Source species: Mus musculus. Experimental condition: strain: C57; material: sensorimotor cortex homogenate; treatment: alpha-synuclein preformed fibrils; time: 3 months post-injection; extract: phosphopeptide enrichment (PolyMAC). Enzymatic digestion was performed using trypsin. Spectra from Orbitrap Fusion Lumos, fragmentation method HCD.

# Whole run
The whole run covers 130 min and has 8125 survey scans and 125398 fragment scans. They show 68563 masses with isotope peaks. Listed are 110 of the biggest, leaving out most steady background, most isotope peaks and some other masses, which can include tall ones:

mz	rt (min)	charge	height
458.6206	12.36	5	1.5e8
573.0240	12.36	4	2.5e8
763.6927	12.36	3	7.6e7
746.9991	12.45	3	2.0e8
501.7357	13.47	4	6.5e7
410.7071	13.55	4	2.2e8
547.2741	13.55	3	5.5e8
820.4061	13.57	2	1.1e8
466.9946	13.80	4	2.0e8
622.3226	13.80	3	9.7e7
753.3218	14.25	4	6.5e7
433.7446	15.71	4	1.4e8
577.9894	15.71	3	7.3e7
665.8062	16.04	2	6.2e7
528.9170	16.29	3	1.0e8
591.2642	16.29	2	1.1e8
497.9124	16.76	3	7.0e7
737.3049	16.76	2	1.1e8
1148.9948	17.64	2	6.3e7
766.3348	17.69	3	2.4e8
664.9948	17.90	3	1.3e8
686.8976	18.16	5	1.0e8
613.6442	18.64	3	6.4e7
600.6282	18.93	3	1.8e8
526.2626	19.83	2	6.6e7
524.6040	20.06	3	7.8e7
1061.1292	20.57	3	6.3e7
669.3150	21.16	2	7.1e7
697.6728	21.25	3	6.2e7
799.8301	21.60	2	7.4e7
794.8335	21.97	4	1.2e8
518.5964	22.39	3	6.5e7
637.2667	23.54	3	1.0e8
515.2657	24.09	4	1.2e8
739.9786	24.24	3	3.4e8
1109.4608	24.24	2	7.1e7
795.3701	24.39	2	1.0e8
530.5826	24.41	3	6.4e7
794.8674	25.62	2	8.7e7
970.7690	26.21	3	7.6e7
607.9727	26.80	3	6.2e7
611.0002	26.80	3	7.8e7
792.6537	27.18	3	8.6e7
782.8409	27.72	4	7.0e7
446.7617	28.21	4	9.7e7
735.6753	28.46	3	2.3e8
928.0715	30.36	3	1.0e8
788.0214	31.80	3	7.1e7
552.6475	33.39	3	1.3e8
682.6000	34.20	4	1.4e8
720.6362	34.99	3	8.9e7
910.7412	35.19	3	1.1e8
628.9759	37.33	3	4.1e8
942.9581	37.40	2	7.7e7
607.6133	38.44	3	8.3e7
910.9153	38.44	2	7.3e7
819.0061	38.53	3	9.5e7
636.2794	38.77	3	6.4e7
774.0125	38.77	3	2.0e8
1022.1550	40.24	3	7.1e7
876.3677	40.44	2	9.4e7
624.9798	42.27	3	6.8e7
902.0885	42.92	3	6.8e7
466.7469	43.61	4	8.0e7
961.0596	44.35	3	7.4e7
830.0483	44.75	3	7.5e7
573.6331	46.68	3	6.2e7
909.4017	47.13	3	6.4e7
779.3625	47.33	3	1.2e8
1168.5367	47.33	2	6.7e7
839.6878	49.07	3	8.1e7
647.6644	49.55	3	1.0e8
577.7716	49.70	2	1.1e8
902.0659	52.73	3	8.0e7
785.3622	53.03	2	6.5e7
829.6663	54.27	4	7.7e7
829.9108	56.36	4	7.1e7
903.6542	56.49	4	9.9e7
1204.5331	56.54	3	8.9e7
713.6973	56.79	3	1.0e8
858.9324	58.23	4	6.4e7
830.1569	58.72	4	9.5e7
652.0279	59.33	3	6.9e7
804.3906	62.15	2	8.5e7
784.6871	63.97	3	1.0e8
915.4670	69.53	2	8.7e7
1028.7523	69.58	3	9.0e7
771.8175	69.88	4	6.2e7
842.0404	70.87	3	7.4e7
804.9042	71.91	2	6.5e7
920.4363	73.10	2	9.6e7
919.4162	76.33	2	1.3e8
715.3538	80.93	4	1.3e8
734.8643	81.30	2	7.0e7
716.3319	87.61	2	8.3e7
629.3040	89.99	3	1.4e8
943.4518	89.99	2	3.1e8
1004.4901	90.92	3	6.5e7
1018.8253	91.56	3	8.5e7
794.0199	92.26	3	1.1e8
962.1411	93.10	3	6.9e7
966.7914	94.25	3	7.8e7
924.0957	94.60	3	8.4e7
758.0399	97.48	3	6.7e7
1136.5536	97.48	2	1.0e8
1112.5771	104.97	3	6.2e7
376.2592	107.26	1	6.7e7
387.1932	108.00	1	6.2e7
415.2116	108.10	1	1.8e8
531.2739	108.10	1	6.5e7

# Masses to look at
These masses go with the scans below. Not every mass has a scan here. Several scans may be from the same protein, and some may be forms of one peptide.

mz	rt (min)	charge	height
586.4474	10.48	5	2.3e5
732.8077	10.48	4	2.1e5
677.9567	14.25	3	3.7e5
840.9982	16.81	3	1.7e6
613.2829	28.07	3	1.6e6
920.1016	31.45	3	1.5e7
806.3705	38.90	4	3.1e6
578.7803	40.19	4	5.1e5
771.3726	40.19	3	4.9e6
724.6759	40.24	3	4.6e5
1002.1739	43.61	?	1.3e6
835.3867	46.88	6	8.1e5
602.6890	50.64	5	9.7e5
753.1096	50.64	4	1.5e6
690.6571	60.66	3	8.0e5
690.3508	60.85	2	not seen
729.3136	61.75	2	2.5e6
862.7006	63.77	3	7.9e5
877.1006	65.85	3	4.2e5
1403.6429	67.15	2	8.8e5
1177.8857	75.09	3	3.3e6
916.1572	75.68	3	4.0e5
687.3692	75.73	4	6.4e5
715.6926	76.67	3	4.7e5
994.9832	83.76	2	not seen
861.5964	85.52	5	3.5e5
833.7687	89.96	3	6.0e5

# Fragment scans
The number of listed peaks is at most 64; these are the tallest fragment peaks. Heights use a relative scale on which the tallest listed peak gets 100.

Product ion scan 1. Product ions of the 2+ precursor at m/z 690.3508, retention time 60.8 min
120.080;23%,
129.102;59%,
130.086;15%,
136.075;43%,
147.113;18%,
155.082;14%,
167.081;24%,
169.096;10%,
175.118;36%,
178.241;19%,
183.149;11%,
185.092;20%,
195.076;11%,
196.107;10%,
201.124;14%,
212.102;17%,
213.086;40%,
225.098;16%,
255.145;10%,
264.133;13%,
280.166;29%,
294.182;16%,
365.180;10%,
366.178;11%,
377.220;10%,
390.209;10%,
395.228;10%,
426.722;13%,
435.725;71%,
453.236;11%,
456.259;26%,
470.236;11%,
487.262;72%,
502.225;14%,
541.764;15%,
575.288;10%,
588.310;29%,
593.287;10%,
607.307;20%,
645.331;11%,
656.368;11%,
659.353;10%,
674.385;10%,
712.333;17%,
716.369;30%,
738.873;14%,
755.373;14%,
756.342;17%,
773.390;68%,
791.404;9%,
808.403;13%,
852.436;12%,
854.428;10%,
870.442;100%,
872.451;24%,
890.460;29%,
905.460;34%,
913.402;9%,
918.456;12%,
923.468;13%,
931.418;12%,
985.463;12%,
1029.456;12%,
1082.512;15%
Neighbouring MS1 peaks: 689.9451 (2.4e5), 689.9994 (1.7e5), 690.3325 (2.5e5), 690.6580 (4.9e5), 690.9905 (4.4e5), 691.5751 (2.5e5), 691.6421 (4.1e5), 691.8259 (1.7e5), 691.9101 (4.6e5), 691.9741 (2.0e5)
Candidate: PTVPDPGGATPGSAR
P(correct): 0.99
Protein: Centrosomal protein of 170 kDa protein B (Cep170b, Q80U49)
Fragment annotation:
| m/z | ion |
|---|---|
| 175.118 | y1 |
| 390.209 | y4 |
| 487.262 | y5 |
| 588.310 | y6 |
| 659.353 | y7 |
| 716.369 | y8 |
| 773.390 | y9 |
| 870.442 | y10 |
| 435.725 | y10 2+ |
| 985.463 | y11 |
| 1082.512 | y12 |
| 541.764 | y12 2+ |
| 395.228 | b4 |
| 607.307 | b6 |
| 470.236 | y5-NH3 |
| 755.373 | y9-H2O |
| 852.436 | y10-H2O |
| 426.722 | y10-H2O 2+ |
| 280.166 | b3-H2O |
| 377.220 | b4-H2O |
| 155.082 | int. PG |
| 185.092 | int. PD-CO |
| 201.124 | int. TV |
| 212.102 | int. PGG |
| 213.086 | int. PD |

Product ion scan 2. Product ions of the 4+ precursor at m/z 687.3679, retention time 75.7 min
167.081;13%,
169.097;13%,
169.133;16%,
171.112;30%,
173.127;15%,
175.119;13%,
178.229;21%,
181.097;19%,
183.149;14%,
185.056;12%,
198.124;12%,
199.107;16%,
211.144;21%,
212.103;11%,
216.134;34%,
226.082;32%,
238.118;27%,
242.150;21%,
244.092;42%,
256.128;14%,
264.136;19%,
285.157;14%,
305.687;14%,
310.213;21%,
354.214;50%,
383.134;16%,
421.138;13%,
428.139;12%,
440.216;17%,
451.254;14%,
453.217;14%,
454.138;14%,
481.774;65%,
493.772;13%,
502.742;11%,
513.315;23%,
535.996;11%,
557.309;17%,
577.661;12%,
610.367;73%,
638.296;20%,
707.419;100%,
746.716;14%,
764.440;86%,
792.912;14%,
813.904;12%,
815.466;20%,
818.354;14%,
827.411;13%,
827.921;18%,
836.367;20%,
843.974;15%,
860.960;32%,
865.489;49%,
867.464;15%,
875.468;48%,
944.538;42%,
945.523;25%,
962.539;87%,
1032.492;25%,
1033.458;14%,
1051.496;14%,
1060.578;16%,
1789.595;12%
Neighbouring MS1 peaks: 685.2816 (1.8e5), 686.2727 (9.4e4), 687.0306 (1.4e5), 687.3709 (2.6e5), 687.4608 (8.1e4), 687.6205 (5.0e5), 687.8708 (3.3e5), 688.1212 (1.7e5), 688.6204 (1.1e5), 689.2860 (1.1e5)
Candidate: SKS(ph)PPKVPIVIQDDSLPTGPPPQIR
P(correct): 0.85
Protein: SUZ RNA-binding domain-containing (Szrd1, Q6NXN1)
Fragment annotation:
| m/z | ion |
|---|---|
| 175.119 | y1 |
| 513.315 | y4 |
| 610.367 | y5 |
| 305.687 | y5 2+ |
| 707.419 | y6 |
| 354.214 | y6 2+ |
| 764.440 | y7 |
| 865.489 | y8 |
| 962.539 | y9 |
| 481.774 | y9 2+ |
| 216.134 | b2 |
| 383.134 | b3 |
| 557.309 | b10 2+ |
| 792.912 | b14 2+ |
| 944.538 | y9-H2O |
| 945.523 | y9-NH3 |
| 198.124 | b2-H2O |
| 199.107 | b2-NH3 |
| 285.157 | b3-H3PO4 |
| 827.411 | b15-H2O 2+ |
| 843.974 | b16-H3PO4 2+ |
| 183.149 | int. PI-CO |
| 211.144 | int. PI |
| 238.118 | int. PTG-H2O |
| 242.150 | int. IQ |
| 244.092 | int. QD |
| 256.128 | int. PTG |
| 310.213 | int. VPI |

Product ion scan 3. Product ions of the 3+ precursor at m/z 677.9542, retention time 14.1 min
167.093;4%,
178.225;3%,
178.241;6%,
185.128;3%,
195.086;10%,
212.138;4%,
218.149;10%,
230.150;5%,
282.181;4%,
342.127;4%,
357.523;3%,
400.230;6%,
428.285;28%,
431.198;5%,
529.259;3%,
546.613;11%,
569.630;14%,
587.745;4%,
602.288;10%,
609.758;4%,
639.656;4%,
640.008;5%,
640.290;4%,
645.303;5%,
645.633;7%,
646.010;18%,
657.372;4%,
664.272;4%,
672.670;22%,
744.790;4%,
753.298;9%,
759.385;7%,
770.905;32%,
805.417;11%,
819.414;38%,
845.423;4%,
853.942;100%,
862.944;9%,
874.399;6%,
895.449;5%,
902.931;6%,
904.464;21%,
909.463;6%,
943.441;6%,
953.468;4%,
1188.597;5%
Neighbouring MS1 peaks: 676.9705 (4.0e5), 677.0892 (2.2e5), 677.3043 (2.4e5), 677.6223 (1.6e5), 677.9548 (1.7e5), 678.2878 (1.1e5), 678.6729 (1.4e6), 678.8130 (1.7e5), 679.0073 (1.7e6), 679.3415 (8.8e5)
Candidate: GHKHEDGTQS(ph)DSEDPLAK as its M+1 isotope
P(correct): 0.65
Other possibilities: GHKHEDGT(ph)QSDSEDPLAK as its M+1 isotope (0.25)
Positional isomers that this scan does not fully resolve.
Protein: Centrosomal protein of 170 kDa protein B (Cep170b, Q80U49)
Fragment annotation, taking the likeliest candidate:
| m/z | ion |
|---|---|
| 218.149 | y2 |
| 428.285 | y4 |
| 759.385 | y7 |
| 664.272 | y12 2+ |
| 195.086 | b2 |
| 943.441 | y9-H3PO4 |
| 587.745 | b11-H3PO4 2+ |
| 753.298 | b14-H3PO4 2+ |
| 167.093 | a2 |

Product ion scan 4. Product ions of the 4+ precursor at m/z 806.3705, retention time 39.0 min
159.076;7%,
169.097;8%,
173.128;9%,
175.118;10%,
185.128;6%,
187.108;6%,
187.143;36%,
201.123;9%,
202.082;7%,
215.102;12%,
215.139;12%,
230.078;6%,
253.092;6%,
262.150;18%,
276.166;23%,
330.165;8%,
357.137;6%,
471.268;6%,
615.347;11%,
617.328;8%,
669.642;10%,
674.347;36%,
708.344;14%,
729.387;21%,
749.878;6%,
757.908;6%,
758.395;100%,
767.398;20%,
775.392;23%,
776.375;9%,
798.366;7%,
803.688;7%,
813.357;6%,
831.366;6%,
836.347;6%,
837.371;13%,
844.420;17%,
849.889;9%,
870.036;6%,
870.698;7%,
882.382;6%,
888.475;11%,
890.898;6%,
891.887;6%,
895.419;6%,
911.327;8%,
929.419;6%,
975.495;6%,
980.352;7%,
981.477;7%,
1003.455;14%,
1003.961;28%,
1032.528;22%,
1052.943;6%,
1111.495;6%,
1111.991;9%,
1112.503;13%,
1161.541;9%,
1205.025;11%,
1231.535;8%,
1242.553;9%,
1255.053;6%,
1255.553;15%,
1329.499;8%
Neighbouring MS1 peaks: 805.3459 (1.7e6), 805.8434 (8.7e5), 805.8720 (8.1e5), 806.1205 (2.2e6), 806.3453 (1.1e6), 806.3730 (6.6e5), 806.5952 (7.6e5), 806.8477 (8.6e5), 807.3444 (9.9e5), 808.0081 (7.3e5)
Candidate: unidentified

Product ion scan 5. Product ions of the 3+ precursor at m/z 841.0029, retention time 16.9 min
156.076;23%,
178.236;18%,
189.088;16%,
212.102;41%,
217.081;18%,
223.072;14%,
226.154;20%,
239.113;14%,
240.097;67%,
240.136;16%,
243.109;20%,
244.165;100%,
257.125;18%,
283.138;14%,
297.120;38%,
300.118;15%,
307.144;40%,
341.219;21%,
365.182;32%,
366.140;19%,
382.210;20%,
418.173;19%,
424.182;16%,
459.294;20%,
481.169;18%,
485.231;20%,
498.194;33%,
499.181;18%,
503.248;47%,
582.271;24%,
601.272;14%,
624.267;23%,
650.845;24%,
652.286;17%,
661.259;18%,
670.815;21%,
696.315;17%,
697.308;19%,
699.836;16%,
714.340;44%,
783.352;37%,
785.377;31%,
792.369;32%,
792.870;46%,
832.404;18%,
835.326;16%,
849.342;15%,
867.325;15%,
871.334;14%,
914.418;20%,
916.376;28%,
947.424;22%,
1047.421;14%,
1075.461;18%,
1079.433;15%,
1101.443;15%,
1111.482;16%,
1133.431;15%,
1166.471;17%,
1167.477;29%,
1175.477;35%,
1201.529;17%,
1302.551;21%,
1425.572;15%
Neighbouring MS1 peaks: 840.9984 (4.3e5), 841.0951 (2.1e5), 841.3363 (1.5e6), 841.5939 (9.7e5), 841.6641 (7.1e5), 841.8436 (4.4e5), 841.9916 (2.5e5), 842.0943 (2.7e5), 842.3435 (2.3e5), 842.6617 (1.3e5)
Candidate: QQGSDYTSTSEEEYGSHHSS(ph)PK
P(correct): 0.60
Other possibilities: QQGSDYTSTSEEEYGS(ph)HHSSPK (0.15); QQGSDYTSTSEEEYGSHHS(ph)SPK (0.10); QQGSDYTSTSEEEY(ph)GSHHSSPK (0.05)
Positional isomers that this scan does not fully resolve.
Protein: Centrosomal protein of 170 kDa protein B (Cep170b, Q80U49)
Fragment annotation, taking the likeliest candidate:
| m/z | ion |
|---|---|
| 244.165 | y2 |
| 498.194 | y4 |
| 916.376 | y8 |
| 1079.433 | y9 |
| 871.334 | y15 2+ |
| 257.125 | b2 |
| 226.154 | y2-H2O |
| 481.169 | y4-NH3 |
| 239.113 | b2-H2O |
| 240.097 | b2-NH3 |
| 297.120 | b3-NH3 |
| 499.181 | b5-NH3 |
| 661.259 | b6-H2O |
| 849.342 | b8-H2O |
| 1166.471 | b11-H2O |
| 1047.421 | b19-NH3 2+ |
| 835.326 | parent-NH3 3+ |

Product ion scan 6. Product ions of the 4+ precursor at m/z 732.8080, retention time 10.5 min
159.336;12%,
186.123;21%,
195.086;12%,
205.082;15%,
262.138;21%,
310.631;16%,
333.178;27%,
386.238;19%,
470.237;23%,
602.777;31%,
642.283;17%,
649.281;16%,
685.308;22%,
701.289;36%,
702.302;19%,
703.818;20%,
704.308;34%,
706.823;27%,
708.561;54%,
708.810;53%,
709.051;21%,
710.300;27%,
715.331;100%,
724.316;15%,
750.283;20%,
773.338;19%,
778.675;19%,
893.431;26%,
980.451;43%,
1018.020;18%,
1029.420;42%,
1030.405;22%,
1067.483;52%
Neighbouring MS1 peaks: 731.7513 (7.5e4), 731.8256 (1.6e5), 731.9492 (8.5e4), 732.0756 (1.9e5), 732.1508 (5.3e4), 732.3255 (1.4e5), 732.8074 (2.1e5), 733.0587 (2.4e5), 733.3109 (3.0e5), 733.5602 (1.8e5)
Candidate: KGSLDS(ph)DNDDEKDPQHSSNATHHADK
P(correct): 0.65
Other possibilities: KGS(ph)LDSDNDDEKDPQHSSNATHHADK (0.25)
Positional isomers that this scan does not fully resolve.
Protein: Anion exchange protein (Slc4a4, E9Q8N8)
Fragment annotation, taking the likeliest candidate:
| m/z | ion |
|---|---|
| 262.138 | y2 |
| 333.178 | y3 |
| 470.237 | y4 |
| 893.431 | y8 |
| 980.451 | y9 |
| 1067.483 | y10 |
| 602.777 | y11 2+ |
| 715.331 | y13 2+ |
| 186.123 | b2 |
| 386.238 | b4 |
| 750.283 | b13 2+ |
| 706.823 | y13-NH3 2+ |
| 685.308 | b7-H3PO4 |
| 1029.420 | b10-H3PO4 |
| 701.289 | b13-H3PO4 2+ |

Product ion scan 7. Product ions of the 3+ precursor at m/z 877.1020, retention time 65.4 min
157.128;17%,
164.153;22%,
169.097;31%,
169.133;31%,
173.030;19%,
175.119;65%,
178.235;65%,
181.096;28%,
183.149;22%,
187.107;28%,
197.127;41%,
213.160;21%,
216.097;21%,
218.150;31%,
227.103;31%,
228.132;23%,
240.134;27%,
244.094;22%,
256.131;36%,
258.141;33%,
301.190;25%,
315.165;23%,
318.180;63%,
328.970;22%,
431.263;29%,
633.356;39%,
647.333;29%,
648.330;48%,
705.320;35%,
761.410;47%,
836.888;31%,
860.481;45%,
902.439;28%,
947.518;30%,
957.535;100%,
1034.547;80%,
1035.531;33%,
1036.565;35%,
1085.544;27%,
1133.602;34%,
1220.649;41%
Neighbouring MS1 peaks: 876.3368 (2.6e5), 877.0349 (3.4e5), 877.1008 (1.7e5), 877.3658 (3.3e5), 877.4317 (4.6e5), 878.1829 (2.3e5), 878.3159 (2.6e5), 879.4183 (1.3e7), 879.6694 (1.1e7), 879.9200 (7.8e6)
Candidate: RLQLGSS(ph)LDSSNASVSSNLSLASQK
P(correct): 0.35
Other possibilities: RLQLGS(ph)SLDSSNASVSSNLSLASQK (0.30); RLQLGSSLDS(ph)SNASVSSNLSLASQK (0.15); RLQLGSSLDSS(ph)NASVSSNLSLASQK (0.05)
Positional isomers that this scan does not fully resolve.
Protein: Calcium/calmodulin-dependent protein kinase type 1D (Camk1d, Q8BW96)
Fragment annotation, taking the likeliest candidate:
| m/z | ion |
|---|---|
| 633.356 | y6 |
| 860.481 | y8 |
| 947.518 | y9 |
| 1034.547 | y10 |
| 1133.602 | y11 |
| 1220.649 | y12 |
| 705.320 | b13 2+ |
| 258.141 | y2-NH3 |
| 1085.544 | b22-H3PO4 2+ |
| 315.165 | int. SNL |

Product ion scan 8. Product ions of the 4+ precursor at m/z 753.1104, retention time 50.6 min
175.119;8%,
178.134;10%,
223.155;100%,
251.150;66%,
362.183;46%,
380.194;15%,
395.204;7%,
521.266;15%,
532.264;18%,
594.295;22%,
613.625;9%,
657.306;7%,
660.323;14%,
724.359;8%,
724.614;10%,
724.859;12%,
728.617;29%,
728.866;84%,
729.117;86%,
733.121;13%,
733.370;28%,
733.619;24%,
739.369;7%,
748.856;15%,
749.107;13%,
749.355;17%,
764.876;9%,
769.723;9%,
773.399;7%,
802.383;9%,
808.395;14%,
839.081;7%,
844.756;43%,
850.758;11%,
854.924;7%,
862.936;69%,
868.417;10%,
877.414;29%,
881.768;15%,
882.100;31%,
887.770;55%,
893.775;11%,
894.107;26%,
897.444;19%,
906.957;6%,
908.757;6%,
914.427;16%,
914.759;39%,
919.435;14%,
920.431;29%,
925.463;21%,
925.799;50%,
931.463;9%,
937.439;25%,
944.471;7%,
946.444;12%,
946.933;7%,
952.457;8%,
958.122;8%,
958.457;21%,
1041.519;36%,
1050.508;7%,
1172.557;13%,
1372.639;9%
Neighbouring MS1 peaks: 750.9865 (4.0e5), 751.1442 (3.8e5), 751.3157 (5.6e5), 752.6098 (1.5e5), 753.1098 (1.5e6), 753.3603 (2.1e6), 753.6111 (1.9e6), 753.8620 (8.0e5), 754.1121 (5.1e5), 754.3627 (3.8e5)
Candidate: HIEPELAGRDS(ph)PVRAEMPGNLQHYGR
P(correct): 0.99
Protein: Vacuolar fusion protein CCZ1 homolog (Ccz1, Q8C1Y8)
Fragment annotation:
| m/z | ion |
|---|---|
| 175.119 | y1 |
| 395.204 | y3 |
| 532.264 | y4 |
| 660.323 | y5 |
| 773.399 | y6 |
| 944.471 | y8 |
| 1041.519 | y9 |
| 521.266 | y9 2+ |
| 1172.557 | y10 |
| 1372.639 | y12 |
| 764.876 | y13 2+ |
| 862.936 | y15 2+ |
| 946.444 | y16 2+ |
| 877.414 | y23 3+ |
| 920.431 | y24 3+ |
| 958.122 | y25 3+ |
| 251.150 | b2 |
| 380.194 | b3 |
| 919.435 | b16 2+ |
| 897.444 | y16-H3PO4 2+ |
| 937.439 | y16-H2O 2+ |
| 362.183 | b3-H2O |
| 594.295 | b11-H3PO4 2+ |
| 223.155 | a2 |
| 728.617 | parent-H3PO4 4+ |
| 748.856 | parent-NH3 4+ |
| 728.866 | parent-H3PO4 4+ 13C |
| 729.117 | parent-H3PO4 4+ 13C2 |
| 749.107 | parent-NH3 4+ 13C |
| 749.355 | parent-NH3 4+ 13C2 |
| 958.457 | y25 3+ 13C |

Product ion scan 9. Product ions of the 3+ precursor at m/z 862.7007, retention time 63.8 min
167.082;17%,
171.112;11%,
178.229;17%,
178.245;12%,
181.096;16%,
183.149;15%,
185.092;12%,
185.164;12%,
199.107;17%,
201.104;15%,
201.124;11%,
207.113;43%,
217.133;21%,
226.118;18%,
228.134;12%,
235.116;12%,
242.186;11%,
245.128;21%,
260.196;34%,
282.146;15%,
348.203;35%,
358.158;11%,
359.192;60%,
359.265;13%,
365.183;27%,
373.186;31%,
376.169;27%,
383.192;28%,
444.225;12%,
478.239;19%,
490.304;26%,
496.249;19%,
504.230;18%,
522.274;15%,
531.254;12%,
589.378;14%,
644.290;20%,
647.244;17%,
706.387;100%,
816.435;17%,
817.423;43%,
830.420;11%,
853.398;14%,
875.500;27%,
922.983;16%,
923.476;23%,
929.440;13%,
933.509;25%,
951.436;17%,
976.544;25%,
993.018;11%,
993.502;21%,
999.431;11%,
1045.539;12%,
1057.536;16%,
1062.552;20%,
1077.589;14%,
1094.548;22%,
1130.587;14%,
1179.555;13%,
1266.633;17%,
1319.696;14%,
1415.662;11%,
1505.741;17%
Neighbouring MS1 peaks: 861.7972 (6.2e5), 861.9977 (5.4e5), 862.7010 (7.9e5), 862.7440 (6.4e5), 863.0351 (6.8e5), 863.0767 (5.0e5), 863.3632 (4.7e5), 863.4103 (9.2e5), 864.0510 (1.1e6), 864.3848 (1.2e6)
Candidate: YAPTTT(ph)PS(ph)PEDGFEVQPLHPDK
P(correct): 0.50
Other possibilities: YAPTT(ph)TPS(ph)PEDGFEVQPLHPDK (0.10); YAPT(ph)TTPS(ph)PEDGFEVQPLHPDK (0.10); YAPTT(ph)T(ph)PSPEDGFEVQPLHPDK (0.10)
Positional isomers that this scan does not fully resolve.
Protein: Sodium- and chloride-dependent glycine transporter 1 (Slc6a9, P28571), if the peptide is right
Fragment annotation, taking the likeliest candidate:
| m/z | ion |
|---|---|
| 359.192 | y3 |
| 496.249 | y4 |
| 706.387 | y6 |
| 933.509 | y8 |
| 1062.552 | y9 |
| 1266.633 | y11 |
| 478.239 | y4-H2O |
| 816.435 | y7-H2O |
| 817.423 | y7-NH3 |
| 1045.539 | y9-NH3 |
| 207.113 | a2 |
| 348.203 | int. PLH |

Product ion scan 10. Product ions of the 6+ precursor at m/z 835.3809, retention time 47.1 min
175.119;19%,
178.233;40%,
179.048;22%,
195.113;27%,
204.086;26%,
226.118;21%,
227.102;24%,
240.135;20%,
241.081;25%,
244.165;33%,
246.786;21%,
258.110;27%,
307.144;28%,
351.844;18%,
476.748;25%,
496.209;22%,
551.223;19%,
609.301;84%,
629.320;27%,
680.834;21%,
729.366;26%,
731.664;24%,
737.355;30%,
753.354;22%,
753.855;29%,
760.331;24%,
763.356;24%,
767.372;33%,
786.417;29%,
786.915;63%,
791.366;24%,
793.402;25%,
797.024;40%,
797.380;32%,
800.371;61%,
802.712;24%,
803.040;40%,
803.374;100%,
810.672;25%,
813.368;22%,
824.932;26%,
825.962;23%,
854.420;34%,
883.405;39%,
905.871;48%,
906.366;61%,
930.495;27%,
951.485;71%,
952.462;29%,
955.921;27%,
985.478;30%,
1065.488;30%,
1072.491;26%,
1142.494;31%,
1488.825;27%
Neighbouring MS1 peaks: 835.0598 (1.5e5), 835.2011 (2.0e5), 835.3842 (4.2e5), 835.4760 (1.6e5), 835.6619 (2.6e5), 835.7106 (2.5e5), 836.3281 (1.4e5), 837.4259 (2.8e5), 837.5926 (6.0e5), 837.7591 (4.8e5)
Candidate: none found

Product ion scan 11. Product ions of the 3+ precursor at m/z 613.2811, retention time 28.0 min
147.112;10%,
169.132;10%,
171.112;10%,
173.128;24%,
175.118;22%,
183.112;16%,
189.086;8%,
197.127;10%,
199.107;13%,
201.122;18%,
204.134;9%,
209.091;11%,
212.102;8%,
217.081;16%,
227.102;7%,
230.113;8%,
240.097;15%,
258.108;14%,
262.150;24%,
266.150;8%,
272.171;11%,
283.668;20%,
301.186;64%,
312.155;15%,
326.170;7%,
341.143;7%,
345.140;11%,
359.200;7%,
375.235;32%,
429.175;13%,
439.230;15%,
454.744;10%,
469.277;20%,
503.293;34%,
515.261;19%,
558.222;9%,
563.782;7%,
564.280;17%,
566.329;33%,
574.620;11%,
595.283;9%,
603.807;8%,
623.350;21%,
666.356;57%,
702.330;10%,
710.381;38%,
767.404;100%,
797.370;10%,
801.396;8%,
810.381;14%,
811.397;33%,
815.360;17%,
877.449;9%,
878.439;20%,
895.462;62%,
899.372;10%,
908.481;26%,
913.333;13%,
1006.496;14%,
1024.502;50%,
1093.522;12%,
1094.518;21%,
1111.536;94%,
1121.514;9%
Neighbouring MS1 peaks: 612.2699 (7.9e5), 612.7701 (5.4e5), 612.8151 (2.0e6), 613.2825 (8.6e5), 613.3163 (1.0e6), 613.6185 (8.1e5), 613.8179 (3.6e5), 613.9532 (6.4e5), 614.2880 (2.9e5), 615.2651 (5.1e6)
Candidate: QESFT(ph)KEPTSGPPAPGK
P(correct): 0.75
Other possibilities: QES(ph)FTKEPTSGPPAPGK (0.10)
Positional isomers that this scan does not fully resolve.
Protein: Centrosomal protein of 170 kDa protein B (Cep170b, Q80U49)
Fragment annotation, taking the likeliest candidate:
| m/z | ion |
|---|---|
| 147.112 | y1 |
| 204.134 | y2 |
| 301.186 | y3 |
| 469.277 | y5 |
| 566.329 | y6 |
| 283.668 | y6 2+ |
| 623.350 | y7 |
| 710.381 | y8 |
| 908.481 | y10 |
| 454.744 | y10 2+ |
| 258.108 | b2 |
| 345.140 | b3 |
| 240.097 | b2-H2O |
| 913.333 | b7-NH3 |
| 230.113 | a2 |
| 266.150 | int. PPA |
Probable second peptide in the scan: ISEQTYQLSR, 2+, precursor 612.82. Ions: y1 175.118, b2 201.122, y2 262.150, y3 375.235, y4 503.293, y5 666.356, y6 767.404, y7 895.462, y8 1024.502, y9 1111.536

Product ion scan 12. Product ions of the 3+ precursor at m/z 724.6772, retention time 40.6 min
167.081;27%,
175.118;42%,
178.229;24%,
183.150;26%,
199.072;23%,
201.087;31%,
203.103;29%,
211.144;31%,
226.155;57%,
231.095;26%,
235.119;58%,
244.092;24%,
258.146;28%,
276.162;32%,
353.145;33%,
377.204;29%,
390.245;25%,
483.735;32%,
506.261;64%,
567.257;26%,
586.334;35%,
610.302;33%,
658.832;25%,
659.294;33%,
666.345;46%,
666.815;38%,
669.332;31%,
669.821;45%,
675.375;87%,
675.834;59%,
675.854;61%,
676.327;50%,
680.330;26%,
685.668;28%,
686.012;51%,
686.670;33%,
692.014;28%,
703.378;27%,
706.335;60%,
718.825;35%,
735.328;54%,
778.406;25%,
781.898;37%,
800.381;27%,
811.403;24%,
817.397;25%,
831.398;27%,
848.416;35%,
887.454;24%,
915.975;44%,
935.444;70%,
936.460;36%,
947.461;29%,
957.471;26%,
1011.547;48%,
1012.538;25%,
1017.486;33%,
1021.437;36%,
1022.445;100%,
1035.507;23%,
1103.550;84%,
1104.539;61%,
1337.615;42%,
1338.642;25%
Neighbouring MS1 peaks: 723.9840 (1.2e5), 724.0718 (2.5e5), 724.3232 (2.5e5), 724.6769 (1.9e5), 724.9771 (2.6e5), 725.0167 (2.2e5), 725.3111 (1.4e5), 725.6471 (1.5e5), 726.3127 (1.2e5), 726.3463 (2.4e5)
Candidate: QDGPLPKPHS(ph)VSLNDTETR as its M+1 isotope
P(correct): 0.95
Protein: Vesicle-associated membrane protein-associated protein A (Vapa, Q9WV55)
Fragment annotation:
| m/z | ion |
|---|---|
| 175.118 | y1 |
| 276.162 | y2 |
| 506.261 | y4 |
| 735.328 | y6 |
| 848.416 | y7 |
| 935.444 | y8 |
| 244.092 | b2 |
| 831.398 | y7-NH3 |
| 1017.486 | y9-NH3 |
| 1103.550 | y10-H3PO4 |
| 669.332 | y12-H3PO4 2+ |
| 781.898 | y14-H3PO4 2+ |

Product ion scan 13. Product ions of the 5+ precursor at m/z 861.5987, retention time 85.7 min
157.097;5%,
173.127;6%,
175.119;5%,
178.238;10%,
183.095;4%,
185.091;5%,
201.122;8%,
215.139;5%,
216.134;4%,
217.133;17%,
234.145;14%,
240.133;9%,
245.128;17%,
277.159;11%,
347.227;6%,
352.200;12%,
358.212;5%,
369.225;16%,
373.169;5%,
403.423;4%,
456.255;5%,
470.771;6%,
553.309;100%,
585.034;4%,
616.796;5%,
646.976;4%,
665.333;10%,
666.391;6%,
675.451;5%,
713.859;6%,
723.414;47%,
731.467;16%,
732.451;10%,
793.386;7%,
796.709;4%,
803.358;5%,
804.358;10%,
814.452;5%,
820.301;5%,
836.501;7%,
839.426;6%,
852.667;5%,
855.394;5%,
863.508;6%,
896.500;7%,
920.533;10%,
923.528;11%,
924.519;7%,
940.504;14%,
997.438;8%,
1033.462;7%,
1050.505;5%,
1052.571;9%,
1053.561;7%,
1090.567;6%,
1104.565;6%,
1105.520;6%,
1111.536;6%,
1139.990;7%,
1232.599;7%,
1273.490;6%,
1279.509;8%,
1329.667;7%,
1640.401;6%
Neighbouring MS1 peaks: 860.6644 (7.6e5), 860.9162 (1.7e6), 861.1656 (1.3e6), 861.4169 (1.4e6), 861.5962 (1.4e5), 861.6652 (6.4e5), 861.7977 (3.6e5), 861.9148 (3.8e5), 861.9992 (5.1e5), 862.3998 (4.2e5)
Candidate: GSLDSDNDDEKDPQHS(ph)SNATHHADKIPFLESLGLPSPPR
P(correct): 0.25
Other possibilities: GSLDSDNDDEKDPQHSS(ph)NATHHADKIPFLESLGLPSPPR (0.25); GSLDS(ph)DNDDEKDPQHSSNATHHADKIPFLESLGLPSPPR (0.15); GSLDSDNDDEKDPQHSSNAT(ph)HHADKIPFLESLGLPSPPR (0.15)
Positional isomers that this scan does not fully resolve.
Protein: Anion exchange protein (Slc4a4, E9Q8N8)
Fragment annotation, taking the likeliest candidate:
| m/z | ion |
|---|---|
| 175.119 | y1 |
| 369.225 | y3 |
| 456.255 | y4 |
| 553.309 | y5 |
| 277.159 | y5 2+ |
| 666.391 | y6 |
| 723.414 | y7 |
| 836.501 | y8 |
| 923.528 | y9 |
| 1052.571 | y10 |
| 373.169 | b4 |
| 352.200 | y3-NH3 |
| 240.133 | b3-H2O |
| 1273.490 | b12-H2O |
| 157.097 | int. PS-CO |
| 173.127 | int. SL-CO |
| 185.091 | int. PS |
| 201.122 | int. SL |
| 217.133 | int. PF-CO |
| 245.128 | int. PF |
| 358.212 | int. IPF |

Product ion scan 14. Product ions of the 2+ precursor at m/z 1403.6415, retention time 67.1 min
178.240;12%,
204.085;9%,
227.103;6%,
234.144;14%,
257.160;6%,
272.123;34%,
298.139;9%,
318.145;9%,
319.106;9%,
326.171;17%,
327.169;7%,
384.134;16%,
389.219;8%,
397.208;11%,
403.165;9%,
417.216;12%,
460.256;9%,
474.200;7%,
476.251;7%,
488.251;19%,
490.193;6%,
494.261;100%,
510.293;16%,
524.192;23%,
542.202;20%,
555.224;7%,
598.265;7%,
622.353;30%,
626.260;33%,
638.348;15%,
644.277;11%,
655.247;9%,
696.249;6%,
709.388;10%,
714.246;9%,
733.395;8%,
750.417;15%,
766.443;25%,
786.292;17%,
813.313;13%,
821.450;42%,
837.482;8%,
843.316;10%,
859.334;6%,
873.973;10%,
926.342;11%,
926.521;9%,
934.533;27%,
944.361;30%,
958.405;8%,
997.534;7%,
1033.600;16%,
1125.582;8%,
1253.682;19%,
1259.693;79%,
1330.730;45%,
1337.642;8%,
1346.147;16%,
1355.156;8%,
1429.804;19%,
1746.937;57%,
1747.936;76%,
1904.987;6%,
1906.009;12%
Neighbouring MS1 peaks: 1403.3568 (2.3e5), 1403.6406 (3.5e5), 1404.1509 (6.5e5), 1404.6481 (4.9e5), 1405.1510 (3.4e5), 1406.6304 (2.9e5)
Candidate: GDVMST(ph)AC(cam)GTPGYVAPEVLAQKPYSK
P(correct): 0.55
Other possibilities: GDVMSTAC(cam)GT(ph)PGYVAPEVLAQKPYSK (0.35); GDVMS(ph)TAC(cam)GTPGYVAPEVLAQKPYSK (0.05)
Positional isomers that this scan does not fully resolve.
Protein: Calcium/calmodulin-dependent protein kinase type 1D (Camk1d, Q8BW96)
Fragment annotation, taking the likeliest candidate:
| m/z | ion |
|---|---|
| 234.144 | y2 |
| 397.208 | y3 |
| 494.261 | y4 |
| 622.353 | y5 |
| 750.417 | y6 |
| 821.450 | y7 |
| 934.533 | y8 |
| 1033.600 | y9 |
| 1259.693 | y11 |
| 1330.730 | y12 |
| 1429.804 | y13 |
| 1746.937 | y16 |
| 873.973 | y16 2+ |
| 272.123 | b3 |
| 403.165 | b4 |
| 490.193 | b5 |
| 476.251 | y4-H2O |
| 227.103 | int. PE |
| 257.160 | int. QK |
| 298.139 | int. APE |
| 318.145 | int. VMS |
| 319.106 | int. C(cam)GT |
| 326.171 | int. PEV |
| 389.219 | int. KPY |
| 488.251 | int. PGYVA |
| 510.293 | int. PEVLA |
| 638.348 | int. PEVLAQ |
| 1747.936 | y16 13C |

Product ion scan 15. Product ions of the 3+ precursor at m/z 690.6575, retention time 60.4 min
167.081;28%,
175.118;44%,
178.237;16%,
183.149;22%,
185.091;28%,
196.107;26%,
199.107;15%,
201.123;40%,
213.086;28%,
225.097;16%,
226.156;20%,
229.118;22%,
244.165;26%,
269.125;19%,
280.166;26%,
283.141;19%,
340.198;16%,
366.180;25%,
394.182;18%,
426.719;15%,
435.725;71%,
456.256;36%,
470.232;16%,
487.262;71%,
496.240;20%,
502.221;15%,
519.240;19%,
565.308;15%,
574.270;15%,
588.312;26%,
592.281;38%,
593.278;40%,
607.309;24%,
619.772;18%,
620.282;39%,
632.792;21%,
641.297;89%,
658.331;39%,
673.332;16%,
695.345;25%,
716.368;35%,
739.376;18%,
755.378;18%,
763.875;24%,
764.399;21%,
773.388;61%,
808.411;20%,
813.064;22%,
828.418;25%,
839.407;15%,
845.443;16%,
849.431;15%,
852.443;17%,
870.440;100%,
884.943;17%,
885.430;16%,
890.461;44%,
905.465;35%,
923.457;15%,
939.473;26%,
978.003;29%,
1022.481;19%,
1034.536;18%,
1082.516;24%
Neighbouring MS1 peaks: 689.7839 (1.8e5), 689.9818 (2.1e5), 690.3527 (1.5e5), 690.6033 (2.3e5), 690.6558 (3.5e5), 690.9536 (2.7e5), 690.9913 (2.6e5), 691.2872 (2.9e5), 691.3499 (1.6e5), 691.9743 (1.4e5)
Candidate: ESPLS(ph)PPTVPDPGGATPGSAR
P(correct): 0.50
Other possibilities: ES(ph)PLSPPTVPDPGGATPGSAR (0.35); ESPLSPPT(ph)VPDPGGATPGSAR (0.05)
Positional isomers that this scan does not fully resolve.
Protein: Centrosomal protein of 170 kDa protein B (Cep170b, Q80U49)
Fragment annotation, taking the likeliest candidate:
| m/z | ion |
|---|---|
| 175.118 | y1 |
| 487.262 | y5 |
| 588.312 | y6 |
| 716.368 | y8 |
| 773.388 | y9 |
| 870.440 | y10 |
| 435.725 | y10 2+ |
| 1082.516 | y12 |
| 470.232 | y5-NH3 |
| 755.378 | y9-H2O |
| 426.719 | y10-H2O 2+ |
| 496.240 | b5-H3PO4 |
| 890.461 | b9-H3PO4 |
| 283.141 | int. PGGA |
| 607.309 | int. PPTVPD |

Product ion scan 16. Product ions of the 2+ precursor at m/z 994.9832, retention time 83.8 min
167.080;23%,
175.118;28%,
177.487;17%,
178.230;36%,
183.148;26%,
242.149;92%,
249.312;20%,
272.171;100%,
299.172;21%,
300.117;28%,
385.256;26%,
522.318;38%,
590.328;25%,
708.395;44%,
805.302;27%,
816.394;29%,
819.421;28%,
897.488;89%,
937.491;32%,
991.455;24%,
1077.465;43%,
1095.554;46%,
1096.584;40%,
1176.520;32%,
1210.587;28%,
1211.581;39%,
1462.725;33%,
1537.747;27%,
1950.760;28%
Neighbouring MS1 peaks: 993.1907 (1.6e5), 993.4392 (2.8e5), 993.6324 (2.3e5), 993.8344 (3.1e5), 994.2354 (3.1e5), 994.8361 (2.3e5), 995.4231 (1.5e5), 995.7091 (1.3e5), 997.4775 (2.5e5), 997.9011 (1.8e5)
Candidate: LQLGSS(ph)LDSSNVWHLPR
P(correct): 0.60
Other possibilities: LQLGS(ph)SLDSSNVWHLPR (0.40)
Positional isomers that this scan does not fully resolve.
Protein: a variant or close relative of Calcium/calmodulin-dependent protein kinase type 1D (Camk1d, Q8BW96)
Fragment annotation, taking the likeliest candidate:
| m/z | ion |
|---|---|
| 175.118 | y1 |
| 272.171 | y2 |
| 385.256 | y3 |
| 522.318 | y4 |
| 708.395 | y5 |
| 1095.554 | y9 |
| 1210.587 | y10 |
| 242.149 | b2 |
| 299.172 | int. QLG |
| 1211.581 | y10 13C |

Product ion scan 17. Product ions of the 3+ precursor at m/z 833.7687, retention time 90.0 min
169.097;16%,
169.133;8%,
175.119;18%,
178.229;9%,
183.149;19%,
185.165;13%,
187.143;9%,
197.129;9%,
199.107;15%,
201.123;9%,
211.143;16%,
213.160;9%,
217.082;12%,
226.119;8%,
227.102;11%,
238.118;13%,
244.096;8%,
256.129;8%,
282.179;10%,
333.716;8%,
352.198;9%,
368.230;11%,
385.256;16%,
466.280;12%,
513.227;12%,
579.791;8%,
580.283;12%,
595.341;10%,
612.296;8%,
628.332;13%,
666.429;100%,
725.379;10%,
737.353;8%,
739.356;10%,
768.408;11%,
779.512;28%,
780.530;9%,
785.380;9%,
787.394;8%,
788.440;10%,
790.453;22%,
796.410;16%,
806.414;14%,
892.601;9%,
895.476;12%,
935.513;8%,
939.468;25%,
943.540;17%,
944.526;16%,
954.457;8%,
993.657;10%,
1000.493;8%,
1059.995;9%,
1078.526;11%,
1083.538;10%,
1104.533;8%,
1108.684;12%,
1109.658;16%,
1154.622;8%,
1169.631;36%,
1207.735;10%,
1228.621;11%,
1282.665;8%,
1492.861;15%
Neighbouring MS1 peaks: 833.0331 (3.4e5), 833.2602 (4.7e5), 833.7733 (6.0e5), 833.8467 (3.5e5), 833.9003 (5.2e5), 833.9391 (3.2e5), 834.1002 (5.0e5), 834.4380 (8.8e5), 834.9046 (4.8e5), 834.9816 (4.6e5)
Candidate: ARPAAQSSTS(ph)PASVDTLLPALPLR
P(correct): 0.50
Other possibilities: ARPAAQS(ph)STSPASVDTLLPALPLR (0.15); ARPAAQSS(ph)TSPASVDTLLPALPLR (0.10); ARPAAQSST(ph)SPASVDTLLPALPLR (0.10)
Positional isomers that this scan does not fully resolve.
Protein: Centrosomal protein of 170 kDa protein B (Cep170b, Q80U49)
Fragment annotation, taking the likeliest candidate:
| m/z | ion |
|---|---|
| 175.119 | y1 |
| 385.256 | y3 |
| 666.429 | y6 |
| 333.716 | y6 2+ |
| 779.512 | y7 |
| 892.601 | y8 |
| 993.657 | y9 |
| 1108.684 | y10 |
| 1207.735 | y11 |
| 595.341 | b6 |
| 368.230 | y3-NH3 |
| 806.414 | y15-H2O 2+ |
| 939.468 | b10-H3PO4 |
| 238.118 | int. PAS-H2O |
| 256.129 | int. PAS |
| 282.179 | int. LPA |

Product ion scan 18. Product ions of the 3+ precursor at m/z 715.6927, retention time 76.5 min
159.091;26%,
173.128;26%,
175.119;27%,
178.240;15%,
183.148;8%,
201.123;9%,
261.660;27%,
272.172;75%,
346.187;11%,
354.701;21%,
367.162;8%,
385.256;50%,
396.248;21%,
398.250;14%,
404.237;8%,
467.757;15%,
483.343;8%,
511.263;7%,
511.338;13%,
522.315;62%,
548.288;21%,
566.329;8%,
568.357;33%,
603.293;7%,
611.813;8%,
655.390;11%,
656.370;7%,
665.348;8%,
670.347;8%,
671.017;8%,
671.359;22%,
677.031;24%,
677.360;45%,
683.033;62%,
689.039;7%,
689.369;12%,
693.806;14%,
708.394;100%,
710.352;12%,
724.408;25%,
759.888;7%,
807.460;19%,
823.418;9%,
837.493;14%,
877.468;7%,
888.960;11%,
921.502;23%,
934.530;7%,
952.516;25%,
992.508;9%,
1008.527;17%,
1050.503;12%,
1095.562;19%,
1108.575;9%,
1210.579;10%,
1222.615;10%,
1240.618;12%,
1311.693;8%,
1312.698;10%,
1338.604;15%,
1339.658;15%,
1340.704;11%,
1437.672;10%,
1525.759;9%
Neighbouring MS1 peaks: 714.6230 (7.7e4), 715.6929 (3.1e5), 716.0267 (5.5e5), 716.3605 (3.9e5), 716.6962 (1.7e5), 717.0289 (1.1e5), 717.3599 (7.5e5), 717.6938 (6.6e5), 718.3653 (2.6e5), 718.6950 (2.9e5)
Candidate: RLQLGSS(ph)LDSSNVWHLPR
P(correct): 0.95
Other possibilities: RLQLGS(ph)SLDSSNVWHLPR (0.05)
Positional isomers that this scan does not fully resolve.
Protein: a variant or close relative of Calcium/calmodulin-dependent protein kinase type 1D (Camk1d, Q8BW96)
Fragment annotation, taking the likeliest candidate:
| m/z | ion |
|---|---|
| 175.119 | y1 |
| 272.172 | y2 |
| 385.256 | y3 |
| 522.315 | y4 |
| 261.660 | y4 2+ |
| 708.394 | y5 |
| 354.701 | y5 2+ |
| 807.460 | y6 |
| 404.237 | y6 2+ |
| 921.502 | y7 |
| 1008.527 | y8 |
| 1095.562 | y9 |
| 548.288 | y9 2+ |
| 1210.579 | y10 |
| 398.250 | b3 |
| 511.338 | b4 |
| 568.357 | b5 |
| 655.390 | b6 |
| 1050.503 | b9 |
| 1338.604 | b12 |
| 1437.672 | b13 |
| 346.187 | y5-NH3 2+ |
| 724.408 | b7-H3PO4 |
| 837.493 | b8-H3PO4 |
| 952.516 | b9-H3PO4 |
| 1240.618 | b12-H3PO4 |
| 670.347 | b13-H3PO4 2+ |
| 1525.759 | b14-H3PO4 |
| 483.343 | a4 |
| 683.033 | parent-H3PO4 3+ |
| 159.091 | imm. W |

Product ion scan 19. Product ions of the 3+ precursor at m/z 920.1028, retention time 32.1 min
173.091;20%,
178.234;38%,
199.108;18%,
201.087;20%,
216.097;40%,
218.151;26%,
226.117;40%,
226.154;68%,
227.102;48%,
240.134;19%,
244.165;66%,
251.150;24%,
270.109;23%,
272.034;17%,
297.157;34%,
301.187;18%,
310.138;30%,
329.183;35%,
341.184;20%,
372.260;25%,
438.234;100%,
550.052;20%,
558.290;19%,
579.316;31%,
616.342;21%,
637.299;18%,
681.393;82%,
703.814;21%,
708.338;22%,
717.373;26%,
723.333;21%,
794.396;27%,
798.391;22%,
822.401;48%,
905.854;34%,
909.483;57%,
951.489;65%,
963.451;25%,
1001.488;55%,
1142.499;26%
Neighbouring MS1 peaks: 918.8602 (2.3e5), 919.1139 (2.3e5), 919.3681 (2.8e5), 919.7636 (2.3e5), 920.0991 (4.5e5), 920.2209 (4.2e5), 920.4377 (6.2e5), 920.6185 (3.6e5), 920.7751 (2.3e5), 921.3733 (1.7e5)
Candidate: SGAILHSS(ph)PESTSHQLHPMPPDKPK
P(correct): 0.30
Other possibilities: SGAILHSSPESTS(ph)HQLHPMPPDKPK (0.25); SGAILHSSPES(ph)TSHQLHPMPPDKPK (0.15); SGAILHS(ph)SPESTSHQLHPMPPDKPK (0.15)
Positional isomers that this scan does not fully resolve.
Protein: Leucine zipper putative tumor suppressor 1 (Lzts1, P60853), if the peptide is right
Fragment annotation, taking the likeliest candidate:
| m/z | ion |
|---|---|
| 244.165 | y2 |
| 372.260 | y3 |
| 681.393 | y6 |
| 909.483 | y8 |
| 216.097 | b3 |
| 329.183 | b4 |
| 579.316 | b6 |
| 226.154 | y2-H2O |
| 301.187 | a4 |
| 310.138 | int. PPD |
| 438.234 | int. PPDK |

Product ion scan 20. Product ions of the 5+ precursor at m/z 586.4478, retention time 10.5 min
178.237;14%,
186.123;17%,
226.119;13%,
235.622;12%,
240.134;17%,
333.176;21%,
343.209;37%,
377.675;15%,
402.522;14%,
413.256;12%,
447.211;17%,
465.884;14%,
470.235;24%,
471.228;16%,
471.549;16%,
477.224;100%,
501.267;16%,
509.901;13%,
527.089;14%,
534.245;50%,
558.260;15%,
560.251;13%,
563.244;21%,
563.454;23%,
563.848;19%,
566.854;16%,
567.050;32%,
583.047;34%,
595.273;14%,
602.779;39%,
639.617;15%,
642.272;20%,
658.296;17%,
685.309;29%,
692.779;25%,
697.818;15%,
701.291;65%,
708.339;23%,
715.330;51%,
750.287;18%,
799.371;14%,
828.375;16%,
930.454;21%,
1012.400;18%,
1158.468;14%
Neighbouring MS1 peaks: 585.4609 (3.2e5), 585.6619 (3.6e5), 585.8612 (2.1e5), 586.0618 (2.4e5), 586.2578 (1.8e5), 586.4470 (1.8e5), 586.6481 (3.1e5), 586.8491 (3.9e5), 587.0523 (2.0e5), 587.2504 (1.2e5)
Candidate: KGSLDS(ph)DNDDEKDPQHSSNATHHADK
P(correct): 0.85
Other possibilities: KGS(ph)LDSDNDDEKDPQHSSNATHHADK (0.15)
Positional isomers that this scan does not fully resolve.
Protein: Anion exchange protein (Slc4a4, E9Q8N8)
Fragment annotation, taking the likeliest candidate:
| m/z | ion |
|---|---|
| 333.176 | y3 |
| 470.235 | y4 |
| 235.622 | y4 2+ |
| 708.339 | y6 |
| 447.211 | y8 2+ |
| 534.245 | y10 2+ |
| 602.779 | y11 2+ |
| 715.330 | y13 2+ |
| 477.224 | y13 3+ |
| 558.260 | y15 3+ |
| 639.617 | y17 3+ |
| 186.123 | b2 |
| 501.267 | b5 |
| 692.779 | b12 2+ |
| 750.287 | b13 2+ |
| 658.296 | y12-NH3 2+ |
| 828.375 | y15-NH3 2+ |
| 685.309 | b7-H3PO4 |
| 799.371 | b8-H3PO4 |
| 1158.468 | b11-H3PO4 |
| 701.291 | b13-H3PO4 2+ |
| 566.854 | parent-H3PO4 5+ |
| 583.047 | parent-NH3 5+ |
| 226.119 | int. PQ |
| 567.050 | parent-H3PO4 5+ 13C |

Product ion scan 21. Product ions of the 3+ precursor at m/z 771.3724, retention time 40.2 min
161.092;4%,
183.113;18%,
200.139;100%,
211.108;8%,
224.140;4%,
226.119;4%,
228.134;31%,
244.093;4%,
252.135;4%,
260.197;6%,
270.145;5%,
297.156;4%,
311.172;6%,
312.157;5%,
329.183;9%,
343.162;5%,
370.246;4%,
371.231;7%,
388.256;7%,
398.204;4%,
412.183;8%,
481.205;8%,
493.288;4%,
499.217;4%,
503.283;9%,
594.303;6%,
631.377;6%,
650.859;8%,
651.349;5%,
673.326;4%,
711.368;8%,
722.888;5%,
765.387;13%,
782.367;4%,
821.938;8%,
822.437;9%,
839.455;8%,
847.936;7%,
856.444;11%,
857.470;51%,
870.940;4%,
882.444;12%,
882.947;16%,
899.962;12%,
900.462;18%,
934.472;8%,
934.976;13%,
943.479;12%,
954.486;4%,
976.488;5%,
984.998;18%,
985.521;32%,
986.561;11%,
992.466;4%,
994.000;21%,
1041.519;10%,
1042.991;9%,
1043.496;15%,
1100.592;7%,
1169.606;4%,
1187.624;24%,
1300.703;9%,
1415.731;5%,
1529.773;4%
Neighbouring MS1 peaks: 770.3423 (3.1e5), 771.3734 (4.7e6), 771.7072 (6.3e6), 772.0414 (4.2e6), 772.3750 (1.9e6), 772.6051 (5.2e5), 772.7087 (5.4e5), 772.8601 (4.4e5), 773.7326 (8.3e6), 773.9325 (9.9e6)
Candidate: NLTSSS(ph)LNDISDKPEKDQLK
P(correct): 0.90
Other possibilities: NLTSS(ph)SLNDISDKPEKDQLK (0.05)
Positional isomers that this scan does not fully resolve.
Protein: Anion exchange protein (Slc4a4, E9Q8N8)
Fragment annotation, taking the likeliest candidate:
| m/z | ion |
|---|---|
| 260.197 | y2 |
| 388.256 | y3 |
| 503.283 | y4 |
| 631.377 | y5 |
| 857.470 | y7 |
| 493.288 | y8 2+ |
| 1100.592 | y9 |
| 1187.624 | y10 |
| 1300.703 | y11 |
| 650.859 | y11 2+ |
| 1415.731 | y12 |
| 1529.773 | y13 |
| 765.387 | y13 2+ |
| 821.938 | y14 2+ |
| 992.466 | y17 2+ |
| 1042.991 | y18 2+ |
| 228.134 | b2 |
| 329.183 | b3 |
| 370.246 | y3-H2O |
| 371.231 | y3-NH3 |
| 839.455 | y7-H2O |
| 1169.606 | y10-H2O |
| 899.962 | y16-H3PO4 2+ |
| 943.479 | y17-H3PO4 2+ |
| 994.000 | y18-H3PO4 2+ |
| 211.108 | b2-NH3 |
| 311.172 | b3-H2O |
| 312.157 | b3-NH3 |
| 398.204 | b4-H2O |
| 200.139 | a2 |
| 244.093 | int. DQ |
| 343.162 | int. LND |
| 711.368 | int. PEKDQL |
| 822.437 | y14 2+ 13C |
| 900.462 | y16-H3PO4 2+ 13C |
| 1043.496 | y18 2+ 13C |

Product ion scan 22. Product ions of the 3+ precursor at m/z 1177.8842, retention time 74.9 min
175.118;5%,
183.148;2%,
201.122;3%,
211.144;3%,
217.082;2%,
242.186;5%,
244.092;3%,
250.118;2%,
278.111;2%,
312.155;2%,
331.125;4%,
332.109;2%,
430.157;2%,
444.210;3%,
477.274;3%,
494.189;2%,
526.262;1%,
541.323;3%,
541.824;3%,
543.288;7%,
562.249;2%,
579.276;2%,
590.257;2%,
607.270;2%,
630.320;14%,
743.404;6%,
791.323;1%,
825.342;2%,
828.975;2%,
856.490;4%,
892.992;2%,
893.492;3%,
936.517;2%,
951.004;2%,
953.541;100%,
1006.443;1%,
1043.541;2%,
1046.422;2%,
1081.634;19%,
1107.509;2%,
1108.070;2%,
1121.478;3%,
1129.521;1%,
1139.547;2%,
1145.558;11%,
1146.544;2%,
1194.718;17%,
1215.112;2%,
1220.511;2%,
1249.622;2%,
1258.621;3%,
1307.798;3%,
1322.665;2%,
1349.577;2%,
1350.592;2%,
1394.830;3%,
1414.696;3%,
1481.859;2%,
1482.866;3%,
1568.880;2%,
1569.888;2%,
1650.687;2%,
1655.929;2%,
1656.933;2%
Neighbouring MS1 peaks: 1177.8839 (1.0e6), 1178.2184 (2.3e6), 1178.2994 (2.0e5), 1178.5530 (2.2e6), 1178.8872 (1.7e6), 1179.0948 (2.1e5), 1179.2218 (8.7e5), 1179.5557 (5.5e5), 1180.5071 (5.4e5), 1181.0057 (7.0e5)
Candidate: ISENYS(ph)DKSDVENADESSSSILKPLISPAAER
P(correct): 0.60
Other possibilities: ISENYSDKS(ph)DVENADESSSSILKPLISPAAER (0.40)
Positional isomers that this scan does not fully resolve.
Protein: Anion exchange protein (Slc4a4, E9Q8N8)
Fragment annotation, taking the likeliest candidate:
| m/z | ion |
|---|---|
| 175.118 | y1 |
| 543.288 | y5 |
| 630.320 | y6 |
| 743.404 | y7 |
| 856.490 | y8 |
| 953.541 | y9 |
| 477.274 | y9 2+ |
| 1081.634 | y10 |
| 541.323 | y10 2+ |
| 1194.718 | y11 |
| 1307.798 | y12 |
| 1394.830 | y13 |
| 1481.859 | y14 |
| 1568.880 | y15 |
| 1655.929 | y16 |
| 892.992 | y17 2+ |
| 201.122 | b2 |
| 444.210 | b4 |
| 607.270 | b5 |
| 526.262 | y5-NH3 |
| 936.517 | y9-NH3 |
| 1249.622 | y24-NH3 2+ |
| 312.155 | b3-H2O |
| 791.323 | b7-H3PO4 |
| 1006.443 | b9-H3PO4 |
| 1121.478 | b10-H3PO4 |
| 1349.577 | b12-H3PO4 |
| 825.342 | b15-H3PO4 2+ |
| 579.276 | a5 |
| 183.148 | int. PL-CO |
| 211.144 | int. PL |
| 217.082 | int. SE |
| 242.186 | int. LK |
| 244.092 | int. EN |
| 250.118 | int. NY-CO |
| 278.111 | int. NY |
| 331.125 | int. SEN |
| 332.109 | int. DES |
| 430.157 | int. ENAD |
| 494.189 | int. SENY |
| 541.824 | y10 2+ 13C |
| 893.492 | y17 2+ 13C |
| 1350.592 | b12-H3PO4 13C |
| 1482.866 | y14 13C |
| 1569.888 | y15 13C |
| 1656.933 | y16 13C |

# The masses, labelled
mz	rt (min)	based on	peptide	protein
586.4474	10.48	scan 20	KGSLDS(ph)DNDDEKDPQHSSNATHHADK (site uncertain)	Slc4a4
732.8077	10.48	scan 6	KGSLDS(ph)DNDDEKDPQHSSNATHHADK (site uncertain)	Slc4a4
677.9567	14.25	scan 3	GHKHEDGTQS(ph)DSEDPLAK as its M+1 isotope (site uncertain)	Cep170b
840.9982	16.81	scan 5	QQGSDYTSTSEEEYGSHHSS(ph)PK (site uncertain)	Cep170b
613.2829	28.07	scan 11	QESFT(ph)KEPTSGPPAPGK (site uncertain)	Cep170b
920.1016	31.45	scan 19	SGAILHSS(ph)PESTSHQLHPMPPDKPK (only a guess)	Lzts1, if the peptide is right
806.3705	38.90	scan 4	unknown	-
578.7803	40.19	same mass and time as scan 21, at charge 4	NLTSSS(ph)LNDISDKPEKDQLK (site uncertain)	Slc4a4
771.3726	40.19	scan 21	NLTSSS(ph)LNDISDKPEKDQLK (site uncertain)	Slc4a4
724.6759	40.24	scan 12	QDGPLPKPHS(ph)VSLNDTETR as its M+1 isotope	Vapa
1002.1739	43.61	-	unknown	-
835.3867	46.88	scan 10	unknown	-
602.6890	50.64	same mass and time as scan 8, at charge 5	HIEPELAGRDS(ph)PVRAEMPGNLQHYGR	Ccz1
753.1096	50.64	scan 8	HIEPELAGRDS(ph)PVRAEMPGNLQHYGR	Ccz1
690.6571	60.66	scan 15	ESPLS(ph)PPTVPDPGGATPGSAR (site uncertain)	Cep170b
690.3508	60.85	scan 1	PTVPDPGGATPGSAR	Cep170b
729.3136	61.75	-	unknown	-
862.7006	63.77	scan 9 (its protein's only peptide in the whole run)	YAPTTT(ph)PS(ph)PEDGFEVQPLHPDK (only a guess)	Slc6a9, if the peptide is right (rests on one peptide)
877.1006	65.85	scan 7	RLQLGSS(ph)LDSSNASVSSNLSLASQK (site uncertain)	Camk1d
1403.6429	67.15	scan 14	GDVMST(ph)AC(cam)GTPGYVAPEVLAQKPYSK (site uncertain)	Camk1d
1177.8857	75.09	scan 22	ISENYS(ph)DKSDVENADESSSSILKPLISPAAER (site uncertain)	Slc4a4
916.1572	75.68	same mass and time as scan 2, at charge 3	SKS(ph)PPKVPIVIQDDSLPTGPPPQIR	Szrd1
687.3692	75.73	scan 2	SKS(ph)PPKVPIVIQDDSLPTGPPPQIR	Szrd1
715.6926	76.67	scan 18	RLQLGSS(ph)LDSSNVWHLPR (site uncertain)	a variant or close relative of Camk1d
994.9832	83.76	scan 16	LQLGSS(ph)LDSSNVWHLPR (site uncertain)	a variant or close relative of Camk1d
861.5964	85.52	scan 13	GSLDSDNDDEKDPQHS(ph)SNATHHADKIPFLESLGLPSPPR (site uncertain)	Slc4a4
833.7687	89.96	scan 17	ARPAAQSSTS(ph)PASVDTLLPALPLR (site uncertain)	Cep170b

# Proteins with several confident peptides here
- Scans 1, 3, 5, 11, 15 and 17: 6 peptides of Centrosomal protein of 170 kDa protein B (Cep170b, Q80U49). These scans cover residues 351-368, 860-876, 977-997, 1239-1260 and 1524-1547 of its 1574 residues.
- Scans 6, 13, 20, 21 and 22: 4 peptides of Anion exchange protein (Slc4a4, E9Q8N8). These scans cover residues 60-91, 252-271 and 1024-1063 of its 1094 residues.
- Scans 7, 14, 16 and 18: 4 peptides of Calcium/calmodulin-dependent protein kinase type 1D (Camk1d, Q8BW96) or of its close relatives.